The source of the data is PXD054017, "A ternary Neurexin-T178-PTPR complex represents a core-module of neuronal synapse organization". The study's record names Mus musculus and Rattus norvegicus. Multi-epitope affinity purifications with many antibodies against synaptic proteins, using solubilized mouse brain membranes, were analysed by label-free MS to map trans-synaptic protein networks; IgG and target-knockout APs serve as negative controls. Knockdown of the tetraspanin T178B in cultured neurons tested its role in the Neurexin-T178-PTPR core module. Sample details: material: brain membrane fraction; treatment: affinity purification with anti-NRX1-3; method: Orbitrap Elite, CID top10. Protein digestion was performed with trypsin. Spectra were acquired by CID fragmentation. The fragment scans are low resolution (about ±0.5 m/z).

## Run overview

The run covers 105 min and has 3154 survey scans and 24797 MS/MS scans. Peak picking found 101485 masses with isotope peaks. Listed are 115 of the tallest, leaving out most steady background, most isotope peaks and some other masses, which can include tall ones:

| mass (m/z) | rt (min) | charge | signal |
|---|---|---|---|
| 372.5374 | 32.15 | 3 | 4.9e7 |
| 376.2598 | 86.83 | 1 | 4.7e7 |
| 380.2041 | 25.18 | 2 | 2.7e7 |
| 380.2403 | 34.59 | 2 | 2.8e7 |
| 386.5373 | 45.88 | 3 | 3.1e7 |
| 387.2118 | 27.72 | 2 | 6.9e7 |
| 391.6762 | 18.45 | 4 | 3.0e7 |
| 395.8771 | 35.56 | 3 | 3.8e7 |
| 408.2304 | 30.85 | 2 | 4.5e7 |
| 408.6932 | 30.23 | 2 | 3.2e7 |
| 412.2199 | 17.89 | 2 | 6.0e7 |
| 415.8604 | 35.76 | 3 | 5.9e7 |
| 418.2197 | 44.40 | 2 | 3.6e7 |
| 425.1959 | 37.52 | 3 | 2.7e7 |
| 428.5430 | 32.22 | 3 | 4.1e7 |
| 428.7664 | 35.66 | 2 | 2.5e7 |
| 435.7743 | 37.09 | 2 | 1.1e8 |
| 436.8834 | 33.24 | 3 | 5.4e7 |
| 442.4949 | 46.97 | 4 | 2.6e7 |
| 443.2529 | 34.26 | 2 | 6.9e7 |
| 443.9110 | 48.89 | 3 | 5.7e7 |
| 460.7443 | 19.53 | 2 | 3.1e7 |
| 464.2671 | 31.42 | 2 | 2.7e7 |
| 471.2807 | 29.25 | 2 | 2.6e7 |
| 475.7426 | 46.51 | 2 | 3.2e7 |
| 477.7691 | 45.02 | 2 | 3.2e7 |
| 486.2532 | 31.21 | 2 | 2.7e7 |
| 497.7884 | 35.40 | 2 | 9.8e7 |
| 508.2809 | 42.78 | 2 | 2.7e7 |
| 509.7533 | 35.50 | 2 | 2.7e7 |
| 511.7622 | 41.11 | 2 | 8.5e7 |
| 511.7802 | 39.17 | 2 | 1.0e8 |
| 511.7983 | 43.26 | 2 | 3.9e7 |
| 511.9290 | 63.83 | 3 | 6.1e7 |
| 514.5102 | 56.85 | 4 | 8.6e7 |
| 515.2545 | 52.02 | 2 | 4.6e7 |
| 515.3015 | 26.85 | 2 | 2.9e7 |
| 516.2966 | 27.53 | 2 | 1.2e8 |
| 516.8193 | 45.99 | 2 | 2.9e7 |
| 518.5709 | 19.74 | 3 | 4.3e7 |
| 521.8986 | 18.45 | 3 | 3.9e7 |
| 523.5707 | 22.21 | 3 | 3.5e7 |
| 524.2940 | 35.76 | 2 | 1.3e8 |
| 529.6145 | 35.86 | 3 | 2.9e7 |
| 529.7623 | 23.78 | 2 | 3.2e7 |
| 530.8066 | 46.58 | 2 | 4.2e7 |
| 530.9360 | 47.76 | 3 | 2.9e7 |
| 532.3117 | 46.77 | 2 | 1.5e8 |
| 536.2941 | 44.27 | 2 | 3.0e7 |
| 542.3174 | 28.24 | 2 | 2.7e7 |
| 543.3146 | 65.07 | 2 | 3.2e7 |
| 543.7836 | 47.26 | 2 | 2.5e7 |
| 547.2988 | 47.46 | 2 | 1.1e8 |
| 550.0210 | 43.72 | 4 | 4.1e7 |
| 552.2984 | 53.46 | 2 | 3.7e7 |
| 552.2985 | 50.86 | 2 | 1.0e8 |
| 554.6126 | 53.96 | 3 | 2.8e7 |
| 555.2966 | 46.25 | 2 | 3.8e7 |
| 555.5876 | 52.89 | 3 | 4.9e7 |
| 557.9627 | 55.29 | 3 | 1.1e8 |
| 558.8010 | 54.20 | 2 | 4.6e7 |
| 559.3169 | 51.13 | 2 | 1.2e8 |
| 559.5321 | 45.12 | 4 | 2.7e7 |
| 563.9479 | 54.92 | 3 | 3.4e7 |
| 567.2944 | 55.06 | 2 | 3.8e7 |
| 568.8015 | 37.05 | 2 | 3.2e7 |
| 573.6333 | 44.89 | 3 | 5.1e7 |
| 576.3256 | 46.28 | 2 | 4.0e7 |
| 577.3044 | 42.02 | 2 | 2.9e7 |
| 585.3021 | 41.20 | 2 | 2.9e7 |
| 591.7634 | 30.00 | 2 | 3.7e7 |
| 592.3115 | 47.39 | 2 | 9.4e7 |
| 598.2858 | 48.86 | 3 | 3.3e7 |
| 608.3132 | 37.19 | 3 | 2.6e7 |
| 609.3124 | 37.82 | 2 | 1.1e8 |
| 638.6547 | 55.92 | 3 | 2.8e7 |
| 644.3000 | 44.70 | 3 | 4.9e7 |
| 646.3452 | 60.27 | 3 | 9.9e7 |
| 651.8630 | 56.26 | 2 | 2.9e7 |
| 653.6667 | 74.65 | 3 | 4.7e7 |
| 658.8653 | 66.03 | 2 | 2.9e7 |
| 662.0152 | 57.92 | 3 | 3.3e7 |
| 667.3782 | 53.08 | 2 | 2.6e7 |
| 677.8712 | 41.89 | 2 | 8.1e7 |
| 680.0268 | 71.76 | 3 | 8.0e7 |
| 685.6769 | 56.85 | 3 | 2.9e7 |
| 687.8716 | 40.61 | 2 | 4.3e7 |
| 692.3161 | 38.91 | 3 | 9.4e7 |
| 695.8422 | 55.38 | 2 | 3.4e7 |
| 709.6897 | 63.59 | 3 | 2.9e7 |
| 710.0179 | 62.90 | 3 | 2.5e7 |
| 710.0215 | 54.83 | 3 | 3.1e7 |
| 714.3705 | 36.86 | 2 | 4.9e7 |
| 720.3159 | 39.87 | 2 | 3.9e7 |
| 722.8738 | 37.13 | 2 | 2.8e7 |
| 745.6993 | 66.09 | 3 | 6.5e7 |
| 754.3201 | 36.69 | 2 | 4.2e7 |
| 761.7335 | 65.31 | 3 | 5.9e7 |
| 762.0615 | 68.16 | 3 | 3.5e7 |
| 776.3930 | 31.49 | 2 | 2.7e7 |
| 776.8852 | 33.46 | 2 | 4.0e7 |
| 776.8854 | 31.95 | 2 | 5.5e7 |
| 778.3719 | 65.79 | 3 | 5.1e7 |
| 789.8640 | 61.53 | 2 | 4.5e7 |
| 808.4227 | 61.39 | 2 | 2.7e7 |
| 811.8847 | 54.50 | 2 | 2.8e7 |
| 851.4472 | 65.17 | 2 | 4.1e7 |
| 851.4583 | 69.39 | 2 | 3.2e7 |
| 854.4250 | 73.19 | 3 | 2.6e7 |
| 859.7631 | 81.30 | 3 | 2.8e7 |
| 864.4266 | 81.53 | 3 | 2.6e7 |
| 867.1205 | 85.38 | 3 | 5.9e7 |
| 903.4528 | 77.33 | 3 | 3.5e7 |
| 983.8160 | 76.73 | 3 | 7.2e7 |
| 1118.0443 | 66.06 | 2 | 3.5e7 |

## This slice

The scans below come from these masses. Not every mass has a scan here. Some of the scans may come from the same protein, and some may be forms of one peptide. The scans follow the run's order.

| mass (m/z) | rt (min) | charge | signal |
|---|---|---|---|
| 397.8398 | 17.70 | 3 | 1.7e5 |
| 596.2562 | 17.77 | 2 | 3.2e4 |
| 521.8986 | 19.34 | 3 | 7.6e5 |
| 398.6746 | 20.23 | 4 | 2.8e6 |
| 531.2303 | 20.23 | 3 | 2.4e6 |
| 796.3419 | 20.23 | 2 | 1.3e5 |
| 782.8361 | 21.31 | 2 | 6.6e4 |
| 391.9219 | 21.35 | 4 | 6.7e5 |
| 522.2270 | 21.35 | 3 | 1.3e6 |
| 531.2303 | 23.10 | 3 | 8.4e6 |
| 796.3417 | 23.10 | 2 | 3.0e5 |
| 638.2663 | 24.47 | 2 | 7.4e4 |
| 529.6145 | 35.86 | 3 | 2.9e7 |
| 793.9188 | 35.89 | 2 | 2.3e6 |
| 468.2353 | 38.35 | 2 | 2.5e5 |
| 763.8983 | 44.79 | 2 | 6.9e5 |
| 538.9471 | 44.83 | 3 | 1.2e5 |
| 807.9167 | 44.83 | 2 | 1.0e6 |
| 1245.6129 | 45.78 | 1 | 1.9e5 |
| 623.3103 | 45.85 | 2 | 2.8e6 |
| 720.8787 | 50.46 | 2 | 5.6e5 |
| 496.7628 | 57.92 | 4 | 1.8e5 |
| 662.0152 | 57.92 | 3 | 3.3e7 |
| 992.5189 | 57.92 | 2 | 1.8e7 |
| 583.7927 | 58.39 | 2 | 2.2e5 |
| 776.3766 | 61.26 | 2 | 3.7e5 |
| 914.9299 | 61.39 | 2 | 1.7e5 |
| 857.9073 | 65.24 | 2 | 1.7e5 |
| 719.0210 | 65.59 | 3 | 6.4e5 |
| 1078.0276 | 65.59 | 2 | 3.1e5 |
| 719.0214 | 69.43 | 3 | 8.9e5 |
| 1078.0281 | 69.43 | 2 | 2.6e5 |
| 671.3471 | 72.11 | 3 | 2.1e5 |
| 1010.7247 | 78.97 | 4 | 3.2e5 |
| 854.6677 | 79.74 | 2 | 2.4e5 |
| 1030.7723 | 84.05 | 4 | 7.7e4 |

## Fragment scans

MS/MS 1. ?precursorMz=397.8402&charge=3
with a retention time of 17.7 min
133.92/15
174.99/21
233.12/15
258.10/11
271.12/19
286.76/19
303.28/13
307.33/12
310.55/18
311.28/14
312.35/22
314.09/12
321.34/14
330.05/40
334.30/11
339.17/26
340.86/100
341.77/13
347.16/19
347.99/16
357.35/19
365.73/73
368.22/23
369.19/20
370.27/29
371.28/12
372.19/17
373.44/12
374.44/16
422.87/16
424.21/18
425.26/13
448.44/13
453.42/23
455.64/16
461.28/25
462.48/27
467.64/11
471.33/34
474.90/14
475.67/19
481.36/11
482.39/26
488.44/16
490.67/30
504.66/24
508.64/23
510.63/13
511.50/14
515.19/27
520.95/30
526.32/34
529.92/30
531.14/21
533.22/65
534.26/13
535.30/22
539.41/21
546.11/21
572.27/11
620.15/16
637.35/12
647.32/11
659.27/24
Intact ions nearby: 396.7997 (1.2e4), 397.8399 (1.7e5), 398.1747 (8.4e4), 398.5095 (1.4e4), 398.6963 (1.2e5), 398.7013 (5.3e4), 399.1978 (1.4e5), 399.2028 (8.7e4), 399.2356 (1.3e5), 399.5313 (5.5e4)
Labelled peaks:
133.92,y1+
233.12,y2+
370.27,y3+
533.22,y4+
620.15,y5+
339.17,y6++
461.28,y8++
539.41,y9++
271.12,b2+
572.27,b5+
286.76,b5++
659.27,b6+
330.05,b6++
529.92,b9++
471.33,b8-H2O++
520.95,b9-H2O++
515.19,b4+ or y4-H2O+
534.26,y4+ M+1
Top hit: NRDEGSYHVD
Assignment confidence: almost certain, 99%

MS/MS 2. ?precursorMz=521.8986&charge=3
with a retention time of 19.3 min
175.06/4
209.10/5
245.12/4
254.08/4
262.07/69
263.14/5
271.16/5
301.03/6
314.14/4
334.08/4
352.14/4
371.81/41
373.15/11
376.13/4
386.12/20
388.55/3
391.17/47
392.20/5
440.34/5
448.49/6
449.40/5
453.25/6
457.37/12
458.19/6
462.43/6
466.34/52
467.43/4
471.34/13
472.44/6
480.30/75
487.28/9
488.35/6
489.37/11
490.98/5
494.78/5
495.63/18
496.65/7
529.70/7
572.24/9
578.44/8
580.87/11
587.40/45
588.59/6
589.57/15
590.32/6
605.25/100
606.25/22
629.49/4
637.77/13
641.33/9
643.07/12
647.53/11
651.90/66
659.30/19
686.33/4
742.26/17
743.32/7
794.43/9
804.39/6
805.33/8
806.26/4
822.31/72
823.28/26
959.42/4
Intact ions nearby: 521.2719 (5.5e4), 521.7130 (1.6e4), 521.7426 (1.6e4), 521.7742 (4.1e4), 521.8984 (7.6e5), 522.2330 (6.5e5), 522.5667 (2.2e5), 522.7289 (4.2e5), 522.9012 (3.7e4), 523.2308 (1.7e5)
Relative to scan 1, the neutral mass is about 372.18 Da heavier. Recurring here: scan 1's b2+, b5+, b6+ and b9++. Moved by the same mass, divided by the ion's charge: scan 1's y2+ to 605.25 (y5+ here), y3+ to 742.26 (y6+ here), y8++ to 647.53 (y11++ here).
Labelled peaks:
175.06,y1+
262.07,y2+
391.17,y3+
605.25,y5+
742.26,y6+
371.81,y6++
453.25,y7++
589.57,y10++
647.53,y11++
271.16,b2+
386.12,b3+
572.24,b5+
659.30,b6+
822.31,b7+
959.42,b8+
480.30,b8++
529.70,b9++
587.40,b10++
651.90,b11++
245.12,y2-NH3+
373.15,y3-H2O+
580.87,y10-H2O++
641.33,b6-H2O+
805.33,b7-NH3+
471.34,b8-H2O++
392.20,y3+ M+1
606.25,y5+ M+1
743.32,y6+ M+1
806.26,b7-NH3+ M+1
823.28,b7+ M+1
Top hit: NRDEGSYHVDESR
Assignment confidence: almost certain, 99%

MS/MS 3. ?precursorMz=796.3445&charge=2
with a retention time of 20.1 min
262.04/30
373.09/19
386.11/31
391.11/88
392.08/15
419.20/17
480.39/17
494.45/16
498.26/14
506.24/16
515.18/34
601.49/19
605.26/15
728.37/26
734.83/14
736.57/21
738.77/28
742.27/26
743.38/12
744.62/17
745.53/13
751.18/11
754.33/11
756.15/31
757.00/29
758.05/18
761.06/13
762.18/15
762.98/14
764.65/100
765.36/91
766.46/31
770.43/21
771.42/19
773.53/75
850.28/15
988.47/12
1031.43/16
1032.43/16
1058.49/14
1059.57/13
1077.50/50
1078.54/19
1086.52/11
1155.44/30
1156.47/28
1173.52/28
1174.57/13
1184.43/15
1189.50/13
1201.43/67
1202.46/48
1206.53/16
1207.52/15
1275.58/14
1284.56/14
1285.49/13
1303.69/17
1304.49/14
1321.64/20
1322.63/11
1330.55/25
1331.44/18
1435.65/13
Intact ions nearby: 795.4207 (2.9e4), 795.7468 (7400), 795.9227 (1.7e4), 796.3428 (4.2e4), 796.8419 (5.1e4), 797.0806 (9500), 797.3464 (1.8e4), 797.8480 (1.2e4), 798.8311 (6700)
Against scan 2, this peptide measures about 28.00 Da heavier. Recurring here: that scan's b3+, y2+, y3+, y5+ and y6+. Shifted by that mass: scan 2's b7+ to 850.28.
Labelled peaks:
262.04,y2+
391.11,y3+
506.24,y4+
605.26,y5+
742.27,y6+
1077.50,y9+
1206.53,y10+
386.11,b3+
515.18,b4+
850.28,b7+
1086.52,b9+
1201.43,b10+
1330.55,b11+
373.09,y3-H2O+
1184.43,b10-NH3+
392.08,y3+ M+1
743.38,y6+ M+1
1078.54,y9+ M+1
1202.46,b10+ M+1
1207.52,y10+ M+1
1331.44,b11+ M+1
Top hit: NRDEGS[Formyl]YHVDESR
Assignment confidence: highly likely, 85%
Alternatives: other - less likely, 15%

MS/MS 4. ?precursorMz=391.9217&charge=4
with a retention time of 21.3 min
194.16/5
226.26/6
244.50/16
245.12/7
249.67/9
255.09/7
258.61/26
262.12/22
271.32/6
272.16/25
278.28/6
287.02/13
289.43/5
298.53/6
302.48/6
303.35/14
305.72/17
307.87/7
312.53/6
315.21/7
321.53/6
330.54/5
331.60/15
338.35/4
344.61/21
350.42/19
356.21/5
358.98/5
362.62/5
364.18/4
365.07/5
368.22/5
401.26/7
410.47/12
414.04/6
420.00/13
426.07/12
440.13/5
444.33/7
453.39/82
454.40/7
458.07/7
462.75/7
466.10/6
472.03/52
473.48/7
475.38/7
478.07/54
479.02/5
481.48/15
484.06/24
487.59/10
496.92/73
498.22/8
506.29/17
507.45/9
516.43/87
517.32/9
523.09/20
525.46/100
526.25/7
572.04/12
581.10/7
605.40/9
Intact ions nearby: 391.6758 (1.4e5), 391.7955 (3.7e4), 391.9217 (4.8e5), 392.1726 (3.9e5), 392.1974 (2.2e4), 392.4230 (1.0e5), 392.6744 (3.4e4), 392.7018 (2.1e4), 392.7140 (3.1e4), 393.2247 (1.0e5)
Against scan 2, this peptide measures about 0.98 Da heavier. Recurring here: that scan's y2+, y5+ and y7++.
Labelled peaks:
262.12,y2+
506.29,y4+
605.40,y5+
303.35,y5++
453.39,y7++
496.92,y8++
525.46,y9++
272.16,b2+
258.61,b4++
498.22,b4-H2O+
516.43,b4+ or y9-H2O++
Top hit: N[Deamidated]RDEGSYHVDESR
Assignment confidence: more likely than not, 65%
Alternatives: NR[Deamidated]DEGSYHVDESR - less likely, 25%
The peaks do not settle the modification site.

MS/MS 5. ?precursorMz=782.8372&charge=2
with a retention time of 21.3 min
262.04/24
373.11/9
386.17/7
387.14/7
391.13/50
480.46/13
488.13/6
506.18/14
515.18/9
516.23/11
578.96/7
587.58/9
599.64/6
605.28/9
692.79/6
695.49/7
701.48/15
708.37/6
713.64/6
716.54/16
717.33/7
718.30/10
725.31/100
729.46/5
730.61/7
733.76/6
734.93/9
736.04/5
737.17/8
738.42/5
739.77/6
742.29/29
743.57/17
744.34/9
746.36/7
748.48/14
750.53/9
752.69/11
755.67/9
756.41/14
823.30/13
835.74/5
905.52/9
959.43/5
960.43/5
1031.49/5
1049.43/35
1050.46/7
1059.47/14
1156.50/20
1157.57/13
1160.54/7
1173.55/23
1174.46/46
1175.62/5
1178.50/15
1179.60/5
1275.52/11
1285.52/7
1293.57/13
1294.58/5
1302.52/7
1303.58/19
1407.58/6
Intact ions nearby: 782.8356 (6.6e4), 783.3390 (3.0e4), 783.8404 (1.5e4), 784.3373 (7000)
Compared with scan 2, this peptide measures about 0.99 Da heavier. Recurring here: scan 2's y2+, y3+, y5+ and y6+.
Labelled peaks:
262.04,y2+
391.13,y3+
506.18,y4+
605.28,y5+
742.29,y6+
905.52,y7+
1049.43,y9+
1178.50,y10+
1293.57,y11+
725.31,y12++
387.14,b3+
516.23,b4+
823.30,b7+
960.43,b8+
1059.47,b9+
1174.46,b10+
1303.58,b11+
373.11,y3-H2O+
1160.54,y10-H2O+
716.54,y12-H2O++
1156.50,b10-H2O+
1285.52,b11-H2O+
1275.52,y11-H2O+ or a11+
1050.46,y9+ M+1
1157.57,b10-H2O+ M+1
1175.62,b10+ M+1
1179.60,y10+ M+1
1294.58,y11+ M+1
Top hit: N[Deamidated]RDEGSYHVDESR
Assignment confidence: almost certain, 99%

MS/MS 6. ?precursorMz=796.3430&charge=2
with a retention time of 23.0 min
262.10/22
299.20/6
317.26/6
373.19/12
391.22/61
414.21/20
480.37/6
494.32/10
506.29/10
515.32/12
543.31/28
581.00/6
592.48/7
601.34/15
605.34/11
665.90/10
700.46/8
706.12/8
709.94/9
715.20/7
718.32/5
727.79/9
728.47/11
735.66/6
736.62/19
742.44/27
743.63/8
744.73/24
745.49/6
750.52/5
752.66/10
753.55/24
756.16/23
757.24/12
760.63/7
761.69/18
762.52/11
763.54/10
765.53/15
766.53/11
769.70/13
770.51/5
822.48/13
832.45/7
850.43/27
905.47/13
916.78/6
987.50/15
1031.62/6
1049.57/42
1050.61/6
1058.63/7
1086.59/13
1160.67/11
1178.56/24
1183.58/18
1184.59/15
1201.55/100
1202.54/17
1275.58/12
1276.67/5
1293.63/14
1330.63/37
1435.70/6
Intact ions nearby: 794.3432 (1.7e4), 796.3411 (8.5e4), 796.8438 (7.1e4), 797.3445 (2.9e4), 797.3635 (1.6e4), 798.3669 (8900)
The same precursor as scan 3, but 3 min later. A modification may sit on another residue here, which would move the fragments between the two sites. Recurring here: scan 3's b9+, b10+, b11+, y2+, y3+, y4+, y5+ and y6+.
Labelled peaks:
262.10,y2+
391.22,y3+
506.29,y4+
605.34,y5+
742.44,y6+
905.47,y7+
1049.57,y9+
1178.56,y10+
1293.63,y11+
299.20,b2+
414.21,b3+
543.31,b4+
850.43,b7+
987.50,b8+
494.32,b8++
1086.59,b9+
1201.55,b10+
601.34,b10++
1330.63,b11+
665.90,b11++
373.19,y3-H2O+
1031.62,y9-H2O+
1160.67,y10-H2O+
581.00,y10-H2O++
1275.58,y11-H2O+
832.45,b7-H2O+
1183.58,b10-H2O+
515.32,a4+
1058.63,a9+
743.63,y6+ M+1
1050.61,y9+ M+1
1202.54,b10+ M+1
Top hit: [Formyl]-NRDEGSYHVDESR
Assignment confidence: highly likely, 85%
Alternatives: other - less likely, 15%

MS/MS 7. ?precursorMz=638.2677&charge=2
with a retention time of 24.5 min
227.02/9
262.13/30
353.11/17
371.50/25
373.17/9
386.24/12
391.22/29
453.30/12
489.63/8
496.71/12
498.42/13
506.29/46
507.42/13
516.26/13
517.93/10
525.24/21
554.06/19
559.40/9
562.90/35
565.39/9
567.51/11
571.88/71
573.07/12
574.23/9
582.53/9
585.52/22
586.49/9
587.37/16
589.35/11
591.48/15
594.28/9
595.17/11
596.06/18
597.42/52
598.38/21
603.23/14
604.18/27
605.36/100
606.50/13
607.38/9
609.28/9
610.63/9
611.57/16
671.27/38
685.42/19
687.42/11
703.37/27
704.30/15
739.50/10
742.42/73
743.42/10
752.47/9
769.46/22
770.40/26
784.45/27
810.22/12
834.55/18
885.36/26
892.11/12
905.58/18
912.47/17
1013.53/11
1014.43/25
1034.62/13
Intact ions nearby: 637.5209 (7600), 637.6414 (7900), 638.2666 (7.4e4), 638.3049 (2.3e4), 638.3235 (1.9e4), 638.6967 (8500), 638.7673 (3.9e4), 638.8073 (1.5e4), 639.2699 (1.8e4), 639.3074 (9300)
Compared with scan 2, the neutral mass is about 288.15 Da lighter. The peaks in common include scan 2's y2+, y3+, y5+, y6+ and y7++. Moved by the same mass: scan 2's b8+ to 671.27 (b6+ here).
Labelled peaks:
262.13,y2+
391.22,y3+
506.29,y4+
605.36,y5+
742.42,y6+
905.58,y7+
453.30,y7++
227.02,b2+
671.27,b6+
770.40,b7+
885.36,b8+
1014.43,b9+
587.37,y5-H2O+
353.11,b4-H2O+
516.26,b5-H2O+
507.42,y4+ M+1
606.50,y5+ M+1
743.42,y6+ M+1
Top hit: D[Dehydrated]EGSYHVDESR
Assignment confidence: more likely than not, 75%
Alternatives: DE[Dehydrated]GSYHVDESR - less likely, 15%
The peaks do not settle the modification site.

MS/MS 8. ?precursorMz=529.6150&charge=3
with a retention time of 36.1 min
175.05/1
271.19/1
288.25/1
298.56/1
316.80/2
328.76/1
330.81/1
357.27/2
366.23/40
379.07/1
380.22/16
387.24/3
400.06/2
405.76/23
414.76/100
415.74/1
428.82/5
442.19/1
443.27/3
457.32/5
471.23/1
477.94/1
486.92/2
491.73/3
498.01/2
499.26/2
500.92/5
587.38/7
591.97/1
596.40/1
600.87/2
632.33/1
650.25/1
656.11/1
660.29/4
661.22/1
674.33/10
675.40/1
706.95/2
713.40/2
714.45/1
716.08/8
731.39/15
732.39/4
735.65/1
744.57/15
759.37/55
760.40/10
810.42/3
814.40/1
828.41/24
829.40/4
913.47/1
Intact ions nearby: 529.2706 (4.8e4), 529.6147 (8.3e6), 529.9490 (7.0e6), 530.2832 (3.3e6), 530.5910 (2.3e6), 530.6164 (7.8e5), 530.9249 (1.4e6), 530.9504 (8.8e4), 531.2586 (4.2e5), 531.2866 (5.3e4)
Labelled peaks:
387.24,y3+
587.38,y5+
674.33,y6+
731.39,y7+
366.23,y7++
828.41,y8+
414.76,y8++
716.08,y13++
744.57,y14++
499.26,b5+
759.37,b7+
380.22,b7++
428.82,b8++
913.47,b9+
457.32,b9++
500.92,b10++
810.42,y8-H2O+
405.76,y8-H2O++
491.73,b10-H2O++
675.40,y6+ M+1
732.39,y7+ M+1
760.40,b7+ M+1
829.40,y8+ M+1
Top hit: VGGREPYPGSAEVIR
Assignment confidence: almost certain, 99%

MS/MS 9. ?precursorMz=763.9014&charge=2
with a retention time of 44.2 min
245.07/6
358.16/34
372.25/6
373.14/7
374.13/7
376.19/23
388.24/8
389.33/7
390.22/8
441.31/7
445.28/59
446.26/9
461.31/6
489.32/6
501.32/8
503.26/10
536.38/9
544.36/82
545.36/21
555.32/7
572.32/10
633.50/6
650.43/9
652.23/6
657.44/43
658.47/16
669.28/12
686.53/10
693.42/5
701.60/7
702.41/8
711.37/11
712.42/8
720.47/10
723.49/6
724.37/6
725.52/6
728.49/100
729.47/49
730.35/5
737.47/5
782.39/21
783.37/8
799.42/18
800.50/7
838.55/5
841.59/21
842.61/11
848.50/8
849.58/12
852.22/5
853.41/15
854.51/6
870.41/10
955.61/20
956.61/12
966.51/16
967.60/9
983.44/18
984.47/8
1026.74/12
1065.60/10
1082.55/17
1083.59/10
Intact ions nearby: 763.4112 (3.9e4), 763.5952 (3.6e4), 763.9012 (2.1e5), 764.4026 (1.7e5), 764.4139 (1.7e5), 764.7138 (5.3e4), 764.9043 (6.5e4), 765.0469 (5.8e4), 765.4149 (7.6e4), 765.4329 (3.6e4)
Labelled peaks:
388.24,y3+
445.28,y4+
544.36,y5+
657.44,y6+
728.49,y7+
841.59,y8+
955.61,y9+
1026.74,y10+
501.32,b5+
572.32,b6+
799.42,b8+
870.41,b9+
983.44,b10+
1082.55,b11+
555.32,b6-NH3+
669.28,b7-NH3+
782.39,b8-NH3+
853.41,b9-NH3+
966.51,b10-NH3+
1065.60,b11-NH3+
358.16,a4+
446.26,y4+ M+1
545.36,y5+ M+1
658.47,y6+ M+1
729.47,y7+ M+1
783.37,b8-NH3+ M+1
800.50,b8+ M+1
842.61,y8+ M+1
854.51,b9-NH3+ M+1
956.61,y9+ M+1
967.60,b10-NH3+ M+1
984.47,b10+ M+1
1083.59,b11+ M+1
Top hit: AAENDANIAIVGNVR
Assignment confidence: almost certain, 99%

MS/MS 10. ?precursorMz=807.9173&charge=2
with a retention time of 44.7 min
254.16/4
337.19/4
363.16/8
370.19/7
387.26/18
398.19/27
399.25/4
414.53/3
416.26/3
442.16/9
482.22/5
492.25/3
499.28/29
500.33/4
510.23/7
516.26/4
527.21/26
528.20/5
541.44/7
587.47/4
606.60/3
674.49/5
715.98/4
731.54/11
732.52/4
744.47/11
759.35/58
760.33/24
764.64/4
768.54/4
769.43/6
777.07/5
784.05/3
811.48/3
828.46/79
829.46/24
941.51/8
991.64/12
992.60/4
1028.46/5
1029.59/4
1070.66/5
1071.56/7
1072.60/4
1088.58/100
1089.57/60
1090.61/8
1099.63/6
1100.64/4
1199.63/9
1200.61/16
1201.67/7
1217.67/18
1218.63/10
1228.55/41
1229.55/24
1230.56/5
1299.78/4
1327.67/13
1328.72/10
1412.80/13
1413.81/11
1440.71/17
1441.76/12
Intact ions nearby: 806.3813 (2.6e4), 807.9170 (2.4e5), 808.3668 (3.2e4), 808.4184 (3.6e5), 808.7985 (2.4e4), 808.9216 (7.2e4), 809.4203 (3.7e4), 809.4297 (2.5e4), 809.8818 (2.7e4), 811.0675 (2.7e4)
Compared with scan 8, this peptide measures about 28.00 Da heavier. Shared peaks include scan 8's y3+, y5+, y6+, y7+, y8+, y13++ and y14++. Shifted by that mass: scan 8's b5+ to 527.21, b9+ to 941.51.
Labelled peaks:
387.26,y3+
516.26,y4+
587.47,y5+
674.49,y6+
731.54,y7+
828.46,y8+
991.64,y9+
1088.58,y10+
1217.67,y11+
715.98,y13++
744.47,y14++
398.19,b4+
527.21,b5+
941.51,b9+
1028.46,b10+
1099.63,b11+
1228.55,b12+
1327.67,b13+
1440.71,b14+
811.48,y8-NH3+
1070.66,y10-H2O+
1199.63,y11-H2O+
510.23,b5-NH3+
769.43,b7-H2O+
759.35,a7+
499.28,a5+ or y4-NH3+
1200.61,y11-NH3+ or a12+
1412.80,y13-H2O+ or a14+
399.25,b4+ M+1
528.20,b5+ M+1
732.52,y7+ M+1
829.46,y8+ M+1
992.60,y9+ M+1
1029.59,b10+ M+1
1089.57,y10+ M+1
1100.64,b11+ M+1
1218.63,y11+ M+1
1229.55,b12+ M+1
1328.72,b13+ M+1
1441.76,b14+ M+1
Top hit: [Formyl]-VGGREPYPGSAEVIR
Assignment confidence: highly likely, 90%

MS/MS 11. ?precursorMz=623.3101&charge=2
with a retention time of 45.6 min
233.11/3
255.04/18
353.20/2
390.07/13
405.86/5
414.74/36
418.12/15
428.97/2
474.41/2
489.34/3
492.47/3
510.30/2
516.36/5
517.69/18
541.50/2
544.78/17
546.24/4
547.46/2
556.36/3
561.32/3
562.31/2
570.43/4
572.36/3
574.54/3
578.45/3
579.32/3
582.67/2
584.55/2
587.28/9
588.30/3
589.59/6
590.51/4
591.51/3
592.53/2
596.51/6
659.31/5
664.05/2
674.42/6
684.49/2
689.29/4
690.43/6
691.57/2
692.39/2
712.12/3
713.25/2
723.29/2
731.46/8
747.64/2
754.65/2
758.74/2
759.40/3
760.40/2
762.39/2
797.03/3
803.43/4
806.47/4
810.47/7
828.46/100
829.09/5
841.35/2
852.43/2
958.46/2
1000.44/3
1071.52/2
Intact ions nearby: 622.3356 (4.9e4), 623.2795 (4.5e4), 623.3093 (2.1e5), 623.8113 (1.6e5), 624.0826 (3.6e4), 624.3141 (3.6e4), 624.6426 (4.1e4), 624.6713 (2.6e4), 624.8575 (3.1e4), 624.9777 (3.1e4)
Against scan 10, this peptide measures about 369.21 Da lighter. Shared peaks include scan 10's y4+, y5+, y6+, y7+ and y8+. Moved by the same mass: that scan's b9+ to 572.36 (b5+ here), b10+ to 659.31 (b6+ here), b13+ to 958.46 (b9+ here), b14+ to 1071.52 (b10+ here).
Labelled peaks:
516.36,y4+
587.28,y5+
674.42,y6+
731.46,y7+
828.46,y8+
414.74,y8++
544.78,y10++
255.04,b2+
418.12,b3+
572.36,b5+
659.31,b6+
958.46,b9+
1071.52,b10+
570.43,y5-NH3+
810.47,y8-H2O+
841.35,b8-H2O+
390.07,a3+
588.30,y5+ M+1
Top hit: [Formyl]-EPYPGSAEVIR
Assignment confidence: highly likely, 90%

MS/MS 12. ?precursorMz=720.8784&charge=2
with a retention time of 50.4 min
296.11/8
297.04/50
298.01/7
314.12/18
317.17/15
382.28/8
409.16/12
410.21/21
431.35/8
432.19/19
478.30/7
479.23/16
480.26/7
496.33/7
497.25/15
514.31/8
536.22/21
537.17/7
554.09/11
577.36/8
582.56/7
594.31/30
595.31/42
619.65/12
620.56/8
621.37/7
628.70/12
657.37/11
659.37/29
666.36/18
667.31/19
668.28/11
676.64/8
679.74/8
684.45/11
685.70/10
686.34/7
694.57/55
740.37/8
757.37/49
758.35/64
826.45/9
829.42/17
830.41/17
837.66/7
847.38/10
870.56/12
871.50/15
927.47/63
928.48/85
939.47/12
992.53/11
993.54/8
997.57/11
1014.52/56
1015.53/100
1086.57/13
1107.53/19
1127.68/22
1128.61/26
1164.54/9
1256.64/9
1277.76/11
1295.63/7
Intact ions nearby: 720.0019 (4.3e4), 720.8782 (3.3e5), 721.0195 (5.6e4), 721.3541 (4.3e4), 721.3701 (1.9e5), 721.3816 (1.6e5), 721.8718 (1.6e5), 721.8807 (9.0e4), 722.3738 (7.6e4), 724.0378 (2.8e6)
Labelled peaks:
317.17,y3+
431.35,y4+
594.31,y5+
757.37,y6+
870.56,y7+
927.47,y8+
1014.52,y9+
1127.68,y10+
314.12,b3+
514.31,b5+
684.45,b7+
847.38,b8+
577.36,y5-NH3+
740.37,y6-NH3+
1295.63,y12-NH3+
296.11,b3-H2O+
297.04,b3-NH3+
409.16,b4-H2O+
410.21,b4-NH3+
496.33,b5-H2O+
497.25,b5-NH3+
666.36,b7-H2O+
667.31,b7-NH3+
829.42,b8-H2O+
830.41,b8-NH3+
992.53,b9-H2O+
1107.53,b10-NH3+
1164.54,b11-NH3+
668.28,b7-NH3+ M+1
993.54,b9-H2O+ M+1
Top hit: QGQLSGLYYNGLK
Assignment confidence: almost certain, 99%

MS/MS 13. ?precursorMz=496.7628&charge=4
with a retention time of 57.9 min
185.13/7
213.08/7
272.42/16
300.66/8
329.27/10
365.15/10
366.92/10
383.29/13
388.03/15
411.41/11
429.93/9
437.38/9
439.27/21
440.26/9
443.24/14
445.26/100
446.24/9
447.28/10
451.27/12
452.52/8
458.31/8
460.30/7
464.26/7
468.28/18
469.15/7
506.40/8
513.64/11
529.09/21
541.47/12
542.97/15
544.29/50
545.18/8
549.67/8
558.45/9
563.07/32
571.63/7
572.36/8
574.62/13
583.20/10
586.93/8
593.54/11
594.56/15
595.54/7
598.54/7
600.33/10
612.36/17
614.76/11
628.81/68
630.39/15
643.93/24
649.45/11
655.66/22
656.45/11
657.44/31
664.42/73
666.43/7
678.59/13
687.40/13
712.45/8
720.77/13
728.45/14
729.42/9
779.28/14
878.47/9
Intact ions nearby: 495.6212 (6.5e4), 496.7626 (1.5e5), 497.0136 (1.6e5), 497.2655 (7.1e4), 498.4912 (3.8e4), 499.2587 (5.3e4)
Against scan 9, the neutral mass is about 457.23 Da heavier. Shared peaks include that scan's y4+, y5+, y6+ and y7+.
Labelled peaks:
445.26,y4+
544.29,y5+
657.44,y6+
329.27,y6++
728.45,y7+
213.08,b2+
458.31,b4+
600.33,b6+
664.42,b13++
720.77,b14++
506.40,b10-H2O++
185.13,a2+
572.36,b11++ or a6+
628.81,b12++ or y12++
446.24,y4+ M+1
545.18,y5+ M+1
Top hit: VLNMAAENDANIAIVGNVR
Assignment confidence: almost certain, 99%

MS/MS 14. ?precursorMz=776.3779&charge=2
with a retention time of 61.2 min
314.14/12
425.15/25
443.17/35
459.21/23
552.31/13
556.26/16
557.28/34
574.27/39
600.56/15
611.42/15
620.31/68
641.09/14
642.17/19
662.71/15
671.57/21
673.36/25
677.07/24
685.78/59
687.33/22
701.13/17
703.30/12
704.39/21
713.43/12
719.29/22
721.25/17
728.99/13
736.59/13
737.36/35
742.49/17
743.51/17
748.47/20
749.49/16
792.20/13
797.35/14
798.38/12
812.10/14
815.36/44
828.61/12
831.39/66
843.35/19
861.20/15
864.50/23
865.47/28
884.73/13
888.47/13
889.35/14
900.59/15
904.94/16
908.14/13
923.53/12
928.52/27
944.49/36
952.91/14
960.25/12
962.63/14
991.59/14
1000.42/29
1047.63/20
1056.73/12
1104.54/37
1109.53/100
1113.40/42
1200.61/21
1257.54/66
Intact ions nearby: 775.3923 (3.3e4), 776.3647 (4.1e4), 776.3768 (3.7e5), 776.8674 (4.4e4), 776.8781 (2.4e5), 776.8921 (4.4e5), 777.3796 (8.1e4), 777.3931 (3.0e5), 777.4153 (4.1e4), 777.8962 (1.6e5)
Labelled peaks:
552.31,y5+
737.36,y7+
865.47,y8+
1109.53,y10+
443.17,b4+
687.33,b6+
815.36,b7+
1000.42,b9+
1113.40,b10+
1200.61,b11+
1257.54,b12+
425.15,b4-H2O+
797.35,b7-H2O+
Top hit: EQGQPFQGQLSGLY
Assignment confidence: almost certain, 99%

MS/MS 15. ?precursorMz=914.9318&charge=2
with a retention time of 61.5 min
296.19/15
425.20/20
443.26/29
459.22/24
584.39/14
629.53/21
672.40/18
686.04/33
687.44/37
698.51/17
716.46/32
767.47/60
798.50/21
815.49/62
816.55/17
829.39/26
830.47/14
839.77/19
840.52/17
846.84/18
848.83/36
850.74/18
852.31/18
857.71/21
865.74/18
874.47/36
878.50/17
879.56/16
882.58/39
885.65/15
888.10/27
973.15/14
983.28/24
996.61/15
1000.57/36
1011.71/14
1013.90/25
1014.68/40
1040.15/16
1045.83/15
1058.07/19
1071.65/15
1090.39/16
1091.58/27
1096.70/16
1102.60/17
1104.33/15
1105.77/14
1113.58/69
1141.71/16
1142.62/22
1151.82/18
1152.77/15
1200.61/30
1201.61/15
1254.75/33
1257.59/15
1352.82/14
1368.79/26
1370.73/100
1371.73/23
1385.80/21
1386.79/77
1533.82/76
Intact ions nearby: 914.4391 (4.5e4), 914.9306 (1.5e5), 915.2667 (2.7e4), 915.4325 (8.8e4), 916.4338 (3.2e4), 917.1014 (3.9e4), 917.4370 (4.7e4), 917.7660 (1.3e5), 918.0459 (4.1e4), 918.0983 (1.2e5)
Relative to scan 14, this peptide measures about 277.11 Da heavier. Recurring here: that scan's b4+, b6+, b7+, b9+, b10+, b11+ and b12+. Shifted by that mass: that scan's y5+ to 829.39 (y7+ here), y7+ to 1014.68 (y9+ here), y8+ to 1142.62 (y10+ here), y10+ to 1386.79 (y12+ here).
Labelled peaks:
296.19,y2+
459.22,y3+
716.46,y6+
829.39,y7+
1014.68,y9+
1142.62,y10+
1386.79,y12+
443.26,b4+
687.44,b6+
815.49,b7+
1000.57,b9+
1113.58,b10+
1200.61,b11+
1257.59,b12+
1370.73,b13+
1533.82,b14+
996.61,y9-H2O+
425.20,b4-H2O+
798.50,b7-NH3+
1352.82,b13-H2O+
816.55,b7+ M+1
830.47,y7+ M+1
1201.61,b11+ M+1
1371.73,b13+ M+1
Top hit: EQGQPFQGQLSGLYYN
Assignment confidence: almost certain, 99%

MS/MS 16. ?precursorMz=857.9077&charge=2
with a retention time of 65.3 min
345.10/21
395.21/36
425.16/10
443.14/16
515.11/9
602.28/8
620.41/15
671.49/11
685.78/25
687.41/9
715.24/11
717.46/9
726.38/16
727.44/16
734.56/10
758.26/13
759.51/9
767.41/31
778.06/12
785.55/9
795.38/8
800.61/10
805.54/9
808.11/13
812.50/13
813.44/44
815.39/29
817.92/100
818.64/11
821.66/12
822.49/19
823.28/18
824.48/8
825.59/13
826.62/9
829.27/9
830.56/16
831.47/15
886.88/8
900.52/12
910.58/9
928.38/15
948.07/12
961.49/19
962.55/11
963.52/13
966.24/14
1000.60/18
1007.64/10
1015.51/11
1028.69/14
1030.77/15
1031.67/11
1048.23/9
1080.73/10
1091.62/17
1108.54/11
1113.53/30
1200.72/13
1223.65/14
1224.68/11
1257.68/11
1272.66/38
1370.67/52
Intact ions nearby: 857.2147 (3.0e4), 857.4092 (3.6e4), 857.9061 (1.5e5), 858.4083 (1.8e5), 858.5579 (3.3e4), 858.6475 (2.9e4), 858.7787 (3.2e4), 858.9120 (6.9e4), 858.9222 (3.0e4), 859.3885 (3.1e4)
Compared with scan 15, this peptide measures about 114.05 Da lighter. The peaks in common include scan 15's b4+, b6+, b7+, b9+, b10+, b12+ and b13+. Moved by the same mass: that scan's y3+ to 345.10 (y2+ here), y6+ to 602.28 (y5+ here), y7+ to 715.24 (y6+ here), y9+ to 900.52 (y8+ here), y12+ to 1272.66 (y11+ here).
Labelled peaks:
345.10,y2+
515.11,y4+
602.28,y5+
715.24,y6+
900.52,y8+
1272.66,y11+
443.14,b4+
687.41,b6+
815.39,b7+
1000.60,b9+
1113.53,b10+
1257.68,b12+
1370.67,b13+
425.16,b4-H2O+
Top hit: EQGQPFQGQLSGLYY
Assignment confidence: almost certain, 99%

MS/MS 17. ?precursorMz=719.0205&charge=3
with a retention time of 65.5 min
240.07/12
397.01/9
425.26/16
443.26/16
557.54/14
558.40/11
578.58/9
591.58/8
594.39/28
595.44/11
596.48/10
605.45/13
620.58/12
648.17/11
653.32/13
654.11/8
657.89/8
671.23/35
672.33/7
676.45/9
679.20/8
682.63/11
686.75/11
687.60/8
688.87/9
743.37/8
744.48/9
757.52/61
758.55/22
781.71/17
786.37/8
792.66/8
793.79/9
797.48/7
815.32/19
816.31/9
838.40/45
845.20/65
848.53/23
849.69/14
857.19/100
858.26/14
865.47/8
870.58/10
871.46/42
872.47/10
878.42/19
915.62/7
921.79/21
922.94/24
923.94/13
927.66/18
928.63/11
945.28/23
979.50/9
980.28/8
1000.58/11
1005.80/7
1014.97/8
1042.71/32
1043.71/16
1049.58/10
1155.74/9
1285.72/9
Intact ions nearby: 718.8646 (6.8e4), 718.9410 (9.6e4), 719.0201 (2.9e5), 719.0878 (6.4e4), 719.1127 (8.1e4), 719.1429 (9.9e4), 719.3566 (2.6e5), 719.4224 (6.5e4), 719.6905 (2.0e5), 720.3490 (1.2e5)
Against scan 15, this peptide measures about 326.19 Da heavier. The peaks in common include scan 15's b4+, b7+ and b9+. Moved by the same mass: scan 15's y6+ to 1042.71 (y9+ here), y7+ to 1155.74 (y10+ here).
Labelled peaks:
594.39,y5+
757.52,y6+
870.58,y7+
927.66,y8+
1042.71,y9+
1155.74,y10+
578.58,y10++
671.23,y12++
857.19,y15++
443.26,b4+
815.32,b7+
1000.58,b9+
557.54,b10++
1285.72,b12+
781.71,b14++
425.26,b4-H2O+
797.48,b7-H2O+
595.44,y5+ M+1
758.55,y6+ M+1
816.31,b7+ M+1
928.63,y8+ M+1
1043.71,y9+ M+1
Top hit: EQGQPFQGQLS[Formyl]GLYYNGLK
Assignment confidence: highly likely, 90%

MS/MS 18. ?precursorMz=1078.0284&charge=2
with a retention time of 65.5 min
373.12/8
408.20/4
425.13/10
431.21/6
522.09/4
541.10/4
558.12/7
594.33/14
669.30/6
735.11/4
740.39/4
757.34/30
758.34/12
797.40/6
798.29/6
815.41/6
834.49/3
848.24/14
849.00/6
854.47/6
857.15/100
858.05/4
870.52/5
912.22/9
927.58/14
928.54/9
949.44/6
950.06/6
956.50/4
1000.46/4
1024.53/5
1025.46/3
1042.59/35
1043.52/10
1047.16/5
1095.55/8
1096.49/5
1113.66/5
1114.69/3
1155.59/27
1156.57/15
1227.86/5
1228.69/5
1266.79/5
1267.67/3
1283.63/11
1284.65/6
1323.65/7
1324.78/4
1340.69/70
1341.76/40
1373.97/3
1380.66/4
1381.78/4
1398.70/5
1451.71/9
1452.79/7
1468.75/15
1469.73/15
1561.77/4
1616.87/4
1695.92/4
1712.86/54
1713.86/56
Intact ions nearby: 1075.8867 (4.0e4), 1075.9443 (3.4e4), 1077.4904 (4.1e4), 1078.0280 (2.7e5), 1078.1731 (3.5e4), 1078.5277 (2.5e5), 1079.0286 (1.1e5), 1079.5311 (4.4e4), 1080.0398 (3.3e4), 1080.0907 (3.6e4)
Same neutral mass as scan 17, in a different charge state and at about the same time. Shared peaks include scan 17's b9+, y5+, y6+, y7+, y8+, y9+, y10+ and y15++.
Labelled peaks:
431.21,y4+
594.33,y5+
757.34,y6+
870.52,y7+
927.58,y8+
1042.59,y9+
1155.59,y10+
1283.63,y11+
1340.69,y12+
1468.75,y13+
735.11,y13++
1712.86,y15+
857.15,y15++
949.44,y17++
815.41,b7+
1000.46,b9+
1113.66,b10+
1398.70,b13+
1561.77,b14+
740.39,y6-NH3+
1024.53,y9-H2O+
1323.65,y12-NH3+
1451.71,y13-NH3+
1695.92,y15-NH3+
912.22,y16-H2O++
425.13,b4-H2O+
669.30,b6-H2O+
797.40,b7-H2O+
798.29,b7-NH3+
854.47,b8-H2O+
1095.55,b10-H2O+
1380.66,b13-H2O+
758.34,y6+ M+1
928.54,y8+ M+1
1043.52,y9+ M+1
1114.69,b10+ M+1
1156.57,y10+ M+1
1284.65,y11+ M+1
1324.78,y12-NH3+ M+1
1341.76,y12+ M+1
1452.79,y13-NH3+ M+1
1469.73,y13+ M+1
1713.86,y15+ M+1
Top hit: EQGQPFQGQLS[Formyl]GLYYNGLK
Assignment confidence: highly likely, 90%

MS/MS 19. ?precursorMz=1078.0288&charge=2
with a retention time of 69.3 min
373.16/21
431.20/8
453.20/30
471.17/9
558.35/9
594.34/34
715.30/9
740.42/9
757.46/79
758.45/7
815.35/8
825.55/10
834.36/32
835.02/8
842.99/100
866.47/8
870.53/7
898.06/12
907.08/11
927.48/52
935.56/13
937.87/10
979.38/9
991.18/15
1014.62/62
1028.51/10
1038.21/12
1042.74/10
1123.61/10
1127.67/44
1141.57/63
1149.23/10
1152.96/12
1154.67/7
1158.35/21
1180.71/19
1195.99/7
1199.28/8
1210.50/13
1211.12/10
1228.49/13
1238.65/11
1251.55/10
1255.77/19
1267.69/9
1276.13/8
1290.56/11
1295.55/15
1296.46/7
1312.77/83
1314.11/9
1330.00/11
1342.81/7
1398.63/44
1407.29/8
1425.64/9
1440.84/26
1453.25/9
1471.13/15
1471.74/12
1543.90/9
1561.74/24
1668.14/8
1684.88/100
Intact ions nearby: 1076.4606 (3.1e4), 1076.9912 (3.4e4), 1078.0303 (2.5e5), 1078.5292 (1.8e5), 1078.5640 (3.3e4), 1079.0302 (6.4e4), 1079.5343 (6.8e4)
The same precursor as scan 18, but 4 min later. A modification may sit on another residue here, which would move the fragments between the two sites. The peaks in common include that scan's b13+, b14+, y4+, y5+, y6+, y7+ and y8+.
Labelled peaks:
431.20,y4+
594.34,y5+
757.46,y6+
870.53,y7+
927.48,y8+
1014.62,y9+
1127.67,y10+
1255.77,y11+
1312.77,y12+
1440.84,y13+
1684.88,y15+
842.99,y15++
907.08,y16++
935.56,y17++
471.17,b4+
715.30,b6+
1028.51,b9+
1141.57,b10+
1228.49,b11+
1398.63,b13+
1561.74,b14+
740.42,y6-NH3+
1238.65,y11-NH3+
898.06,y16-H2O++
453.20,b4-H2O+
1123.61,b10-H2O+
1210.50,b11-H2O+
1267.69,b12-H2O+
815.35,a7+
758.45,y6+ M+1
Top hit: [Formyl]-EQGQPFQGQLSGLYYNGLK
Assignment confidence: highly likely, 85%
Alternatives: other - less likely, 15%

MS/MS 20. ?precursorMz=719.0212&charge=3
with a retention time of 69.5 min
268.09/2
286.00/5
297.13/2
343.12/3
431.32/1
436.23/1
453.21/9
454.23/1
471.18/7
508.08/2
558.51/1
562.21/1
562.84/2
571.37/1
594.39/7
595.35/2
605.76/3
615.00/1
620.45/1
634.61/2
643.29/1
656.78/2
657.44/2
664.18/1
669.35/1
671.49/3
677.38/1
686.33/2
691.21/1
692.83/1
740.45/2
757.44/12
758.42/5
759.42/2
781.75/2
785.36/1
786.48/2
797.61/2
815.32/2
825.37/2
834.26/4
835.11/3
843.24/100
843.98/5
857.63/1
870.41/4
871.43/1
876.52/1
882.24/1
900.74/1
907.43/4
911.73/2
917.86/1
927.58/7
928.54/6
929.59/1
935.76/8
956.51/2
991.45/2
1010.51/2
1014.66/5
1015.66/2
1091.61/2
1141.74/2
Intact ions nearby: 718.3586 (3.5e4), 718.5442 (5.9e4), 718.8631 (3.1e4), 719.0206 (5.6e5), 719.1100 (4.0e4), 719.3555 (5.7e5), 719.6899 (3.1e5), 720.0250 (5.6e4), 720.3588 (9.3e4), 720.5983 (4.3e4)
The same neutral mass as scan 18, at another charge, but 4 min later. A modification may sit on another residue here, which would move the fragments between the two sites. Shared peaks include that scan's y5+, y6+, y7+ and y8+.
Labelled peaks:
594.39,y5+
757.44,y6+
870.41,y7+
927.58,y8+
1014.66,y9+
935.76,y17++
286.00,b2+
343.12,b3+
471.18,b4+
268.09,b2-H2O+
453.21,b4-H2O+
605.76,b11-H2O++
815.32,a7+
843.24,y15++ or b7+
454.23,b4-H2O+ M+1
595.35,y5+ M+1
758.42,y6+ M+1
871.43,y7+ M+1
1015.66,y9+ M+1
Top hit: [Formyl]-EQGQPFQGQLSGLYYNGLK
Assignment confidence: highly likely, 85%
Alternatives: other - less likely, 15%

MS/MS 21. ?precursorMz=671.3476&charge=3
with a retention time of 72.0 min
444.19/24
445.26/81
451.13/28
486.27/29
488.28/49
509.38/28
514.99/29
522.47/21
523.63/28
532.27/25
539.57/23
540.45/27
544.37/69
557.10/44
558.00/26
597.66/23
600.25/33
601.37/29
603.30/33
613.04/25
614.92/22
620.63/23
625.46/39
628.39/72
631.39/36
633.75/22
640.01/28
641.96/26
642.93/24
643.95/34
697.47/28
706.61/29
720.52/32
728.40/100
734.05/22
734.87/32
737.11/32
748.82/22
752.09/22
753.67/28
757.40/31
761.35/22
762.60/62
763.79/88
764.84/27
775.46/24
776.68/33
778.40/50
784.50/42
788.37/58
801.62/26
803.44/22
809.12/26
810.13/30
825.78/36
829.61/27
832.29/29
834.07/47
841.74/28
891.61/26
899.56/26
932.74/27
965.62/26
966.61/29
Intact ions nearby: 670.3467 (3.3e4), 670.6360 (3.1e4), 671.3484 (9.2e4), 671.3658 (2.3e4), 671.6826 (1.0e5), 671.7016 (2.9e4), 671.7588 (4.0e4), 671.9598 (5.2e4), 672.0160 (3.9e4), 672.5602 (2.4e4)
Relative to scan 13, this peptide measures about 28.00 Da heavier. Shared peaks include that scan's y4+ and y5+. Shifted by that mass, divided by the ion's charge: that scan's b4+ to 486.27, b14++ to 734.87.
Labelled peaks:
445.26,y4+
544.37,y5+
763.79,y15++
829.61,y16++
486.27,b4+
757.40,b7+
734.87,b14++
784.50,b15++
628.39,y12++ or b6+
728.40,y7+ or y14++
Top hit: [Formyl]-VLNMAAENDANIAIVGNVR
Assignment confidence: highly likely, 90%

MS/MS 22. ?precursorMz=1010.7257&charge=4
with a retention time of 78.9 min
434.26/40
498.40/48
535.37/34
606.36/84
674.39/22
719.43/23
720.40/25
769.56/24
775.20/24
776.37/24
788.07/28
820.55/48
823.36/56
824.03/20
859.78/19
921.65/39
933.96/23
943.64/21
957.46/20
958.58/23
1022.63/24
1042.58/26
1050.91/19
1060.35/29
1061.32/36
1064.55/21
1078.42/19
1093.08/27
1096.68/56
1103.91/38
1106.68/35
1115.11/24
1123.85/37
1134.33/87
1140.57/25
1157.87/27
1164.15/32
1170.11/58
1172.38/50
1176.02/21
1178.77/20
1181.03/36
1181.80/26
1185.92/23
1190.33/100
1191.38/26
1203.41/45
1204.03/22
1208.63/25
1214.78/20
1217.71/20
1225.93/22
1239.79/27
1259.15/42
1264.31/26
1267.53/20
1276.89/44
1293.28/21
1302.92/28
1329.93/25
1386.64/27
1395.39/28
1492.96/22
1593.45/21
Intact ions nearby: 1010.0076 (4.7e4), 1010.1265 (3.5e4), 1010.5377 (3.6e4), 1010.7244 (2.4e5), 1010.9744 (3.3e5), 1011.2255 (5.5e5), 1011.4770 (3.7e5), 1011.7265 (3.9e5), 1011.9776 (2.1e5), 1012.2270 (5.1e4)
Labelled peaks:
434.26,y4+
535.37,y5+
606.36,y6+
719.43,y7+
820.55,y8+
921.65,y9+
1022.63,y10+
1123.85,y11+
1060.35,y20++
498.40,b5+
769.56,b8+
1178.77,b23++
Top hit: LVGEVPSSMTTESTATAMQSEMSTSIMETTTTLATSTAR
Assignment confidence: highly likely, 90%

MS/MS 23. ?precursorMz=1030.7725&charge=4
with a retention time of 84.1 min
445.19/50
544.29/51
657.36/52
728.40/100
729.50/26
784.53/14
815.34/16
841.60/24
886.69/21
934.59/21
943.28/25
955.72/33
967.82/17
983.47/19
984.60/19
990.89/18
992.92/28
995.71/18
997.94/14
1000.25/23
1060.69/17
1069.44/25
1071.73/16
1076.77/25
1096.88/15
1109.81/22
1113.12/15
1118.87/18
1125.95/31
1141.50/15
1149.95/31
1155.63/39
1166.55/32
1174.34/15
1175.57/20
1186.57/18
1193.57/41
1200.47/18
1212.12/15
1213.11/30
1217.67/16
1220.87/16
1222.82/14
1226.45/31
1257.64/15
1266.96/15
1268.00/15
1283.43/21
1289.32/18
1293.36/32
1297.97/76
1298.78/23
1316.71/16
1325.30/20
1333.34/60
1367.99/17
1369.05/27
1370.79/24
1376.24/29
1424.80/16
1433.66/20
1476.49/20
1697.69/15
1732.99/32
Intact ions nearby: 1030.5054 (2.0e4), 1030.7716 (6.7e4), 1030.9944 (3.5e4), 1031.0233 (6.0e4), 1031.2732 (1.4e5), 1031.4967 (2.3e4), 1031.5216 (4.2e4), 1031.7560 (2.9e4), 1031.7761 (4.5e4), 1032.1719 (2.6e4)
Against scan 13, the neutral mass is about 2136.04 Da heavier. Shared peaks include that scan's y4+, y5+, y6+ and y7+.
Labelled peaks:
445.19,y4+
544.29,y5+
657.36,y6+
728.40,y7+
841.60,y8+
1141.50,y11+
886.69,y17++
992.92,y19++
1155.63,y22++
1213.11,y23++
815.34,b7+
1200.47,b11+
1257.64,b12+
1370.79,b13+
1069.44,b19++
1175.57,b21++
1297.97,b23++
1333.34,b24++
1369.05,b25++
1433.66,b26++
983.47,y19-H2O++ or b9-NH3+
1166.55,b21-H2O++ or b21-NH3++
729.50,y7+ M+1
Top hit: EQGQPFQGQLSGLYYNGLK[Formyl]VLNMAAENDANIAIVGNVR
Assignment confidence: highly likely, 85%
Alternatives: other - less likely, 15%

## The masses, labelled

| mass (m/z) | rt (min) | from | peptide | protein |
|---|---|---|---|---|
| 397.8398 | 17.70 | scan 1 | NRDEGSYHVD | Nrxn1 |
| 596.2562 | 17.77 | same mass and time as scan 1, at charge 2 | NRDEGSYHVD | Nrxn1 |
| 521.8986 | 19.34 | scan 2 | NRDEGSYHVDESR | Nrxn1 |
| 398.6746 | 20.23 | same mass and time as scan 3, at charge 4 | NRDEGS[Formyl]YHVDESR | Nrxn1 |
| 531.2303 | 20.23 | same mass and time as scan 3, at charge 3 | NRDEGS[Formyl]YHVDESR | Nrxn1 |
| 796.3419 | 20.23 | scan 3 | NRDEGS[Formyl]YHVDESR | Nrxn1 |
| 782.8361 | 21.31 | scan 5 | N[Deamidated]RDEGSYHVDESR | Nrxn1 |
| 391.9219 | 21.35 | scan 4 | N[Deamidated]RDEGSYHVDESR (site uncertain) | Nrxn1 |
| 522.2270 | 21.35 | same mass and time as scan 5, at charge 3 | N[Deamidated]RDEGSYHVDESR | Nrxn1 |
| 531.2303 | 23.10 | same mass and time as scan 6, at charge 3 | [Formyl]-NRDEGSYHVDESR | Nrxn1 |
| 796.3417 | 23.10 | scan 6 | [Formyl]-NRDEGSYHVDESR | Nrxn1 |
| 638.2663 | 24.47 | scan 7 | D[Dehydrated]EGSYHVDESR (site uncertain) | Nrxn1 |
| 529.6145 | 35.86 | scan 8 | VGGREPYPGSAEVIR | Nrxn1 |
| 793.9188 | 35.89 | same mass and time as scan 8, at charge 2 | VGGREPYPGSAEVIR | Nrxn1 |
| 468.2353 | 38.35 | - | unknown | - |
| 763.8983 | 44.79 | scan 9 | AAENDANIAIVGNVR | Nrxn1 |
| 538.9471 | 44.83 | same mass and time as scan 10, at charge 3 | [Formyl]-VGGREPYPGSAEVIR | Nrxn1 |
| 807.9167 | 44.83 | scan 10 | [Formyl]-VGGREPYPGSAEVIR | Nrxn1 |
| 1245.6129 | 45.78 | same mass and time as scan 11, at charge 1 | [Formyl]-EPYPGSAEVIR | Nrxn1 |
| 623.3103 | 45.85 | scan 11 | [Formyl]-EPYPGSAEVIR | Nrxn1 |
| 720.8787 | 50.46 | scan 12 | QGQLSGLYYNGLK | Nrxn1 |
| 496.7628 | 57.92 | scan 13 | VLNMAAENDANIAIVGNVR | Nrxn1 |
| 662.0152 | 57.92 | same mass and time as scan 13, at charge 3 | VLNMAAENDANIAIVGNVR | Nrxn1 |
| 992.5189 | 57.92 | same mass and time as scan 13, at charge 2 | VLNMAAENDANIAIVGNVR | Nrxn1 |
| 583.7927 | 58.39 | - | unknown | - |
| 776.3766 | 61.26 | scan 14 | EQGQPFQGQLSGLY | Nrxn1 |
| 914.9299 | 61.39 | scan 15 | EQGQPFQGQLSGLYYN | Nrxn1 |
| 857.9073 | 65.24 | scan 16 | EQGQPFQGQLSGLYY | Nrxn1 |
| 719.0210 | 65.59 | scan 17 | EQGQPFQGQLS[Formyl]GLYYNGLK | Nrxn1 |
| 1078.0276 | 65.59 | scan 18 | EQGQPFQGQLS[Formyl]GLYYNGLK | Nrxn1 |
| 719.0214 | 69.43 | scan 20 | [Formyl]-EQGQPFQGQLSGLYYNGLK | Nrxn1 |
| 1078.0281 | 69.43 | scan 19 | [Formyl]-EQGQPFQGQLSGLYYNGLK | Nrxn1 |
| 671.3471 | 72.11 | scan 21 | [Formyl]-VLNMAAENDANIAIVGNVR | Nrxn1 |
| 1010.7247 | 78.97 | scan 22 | LVGEVPSSMTTESTATAMQSEMSTSIMETTTTLATSTAR | Nrxn1 |
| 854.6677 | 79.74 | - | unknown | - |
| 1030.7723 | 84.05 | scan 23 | EQGQPFQGQLSGLYYNGLK[Formyl]VLNMAAENDANIAIVGNVR | Nrxn1 |

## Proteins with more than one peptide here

- Scans 1, 2, 3, 4, 5, 6, 7, 8, 9, 10, 11, 12, 13, 14, 15, 16, 17, 18, 19, 20, 21, 22 and 23: 14 peptides of Neurexin-1 (Nrxn1, Q9CS84). These scans cover residues 1295-1371, 1418-1432 and 1464-1476 of its 1514 residues.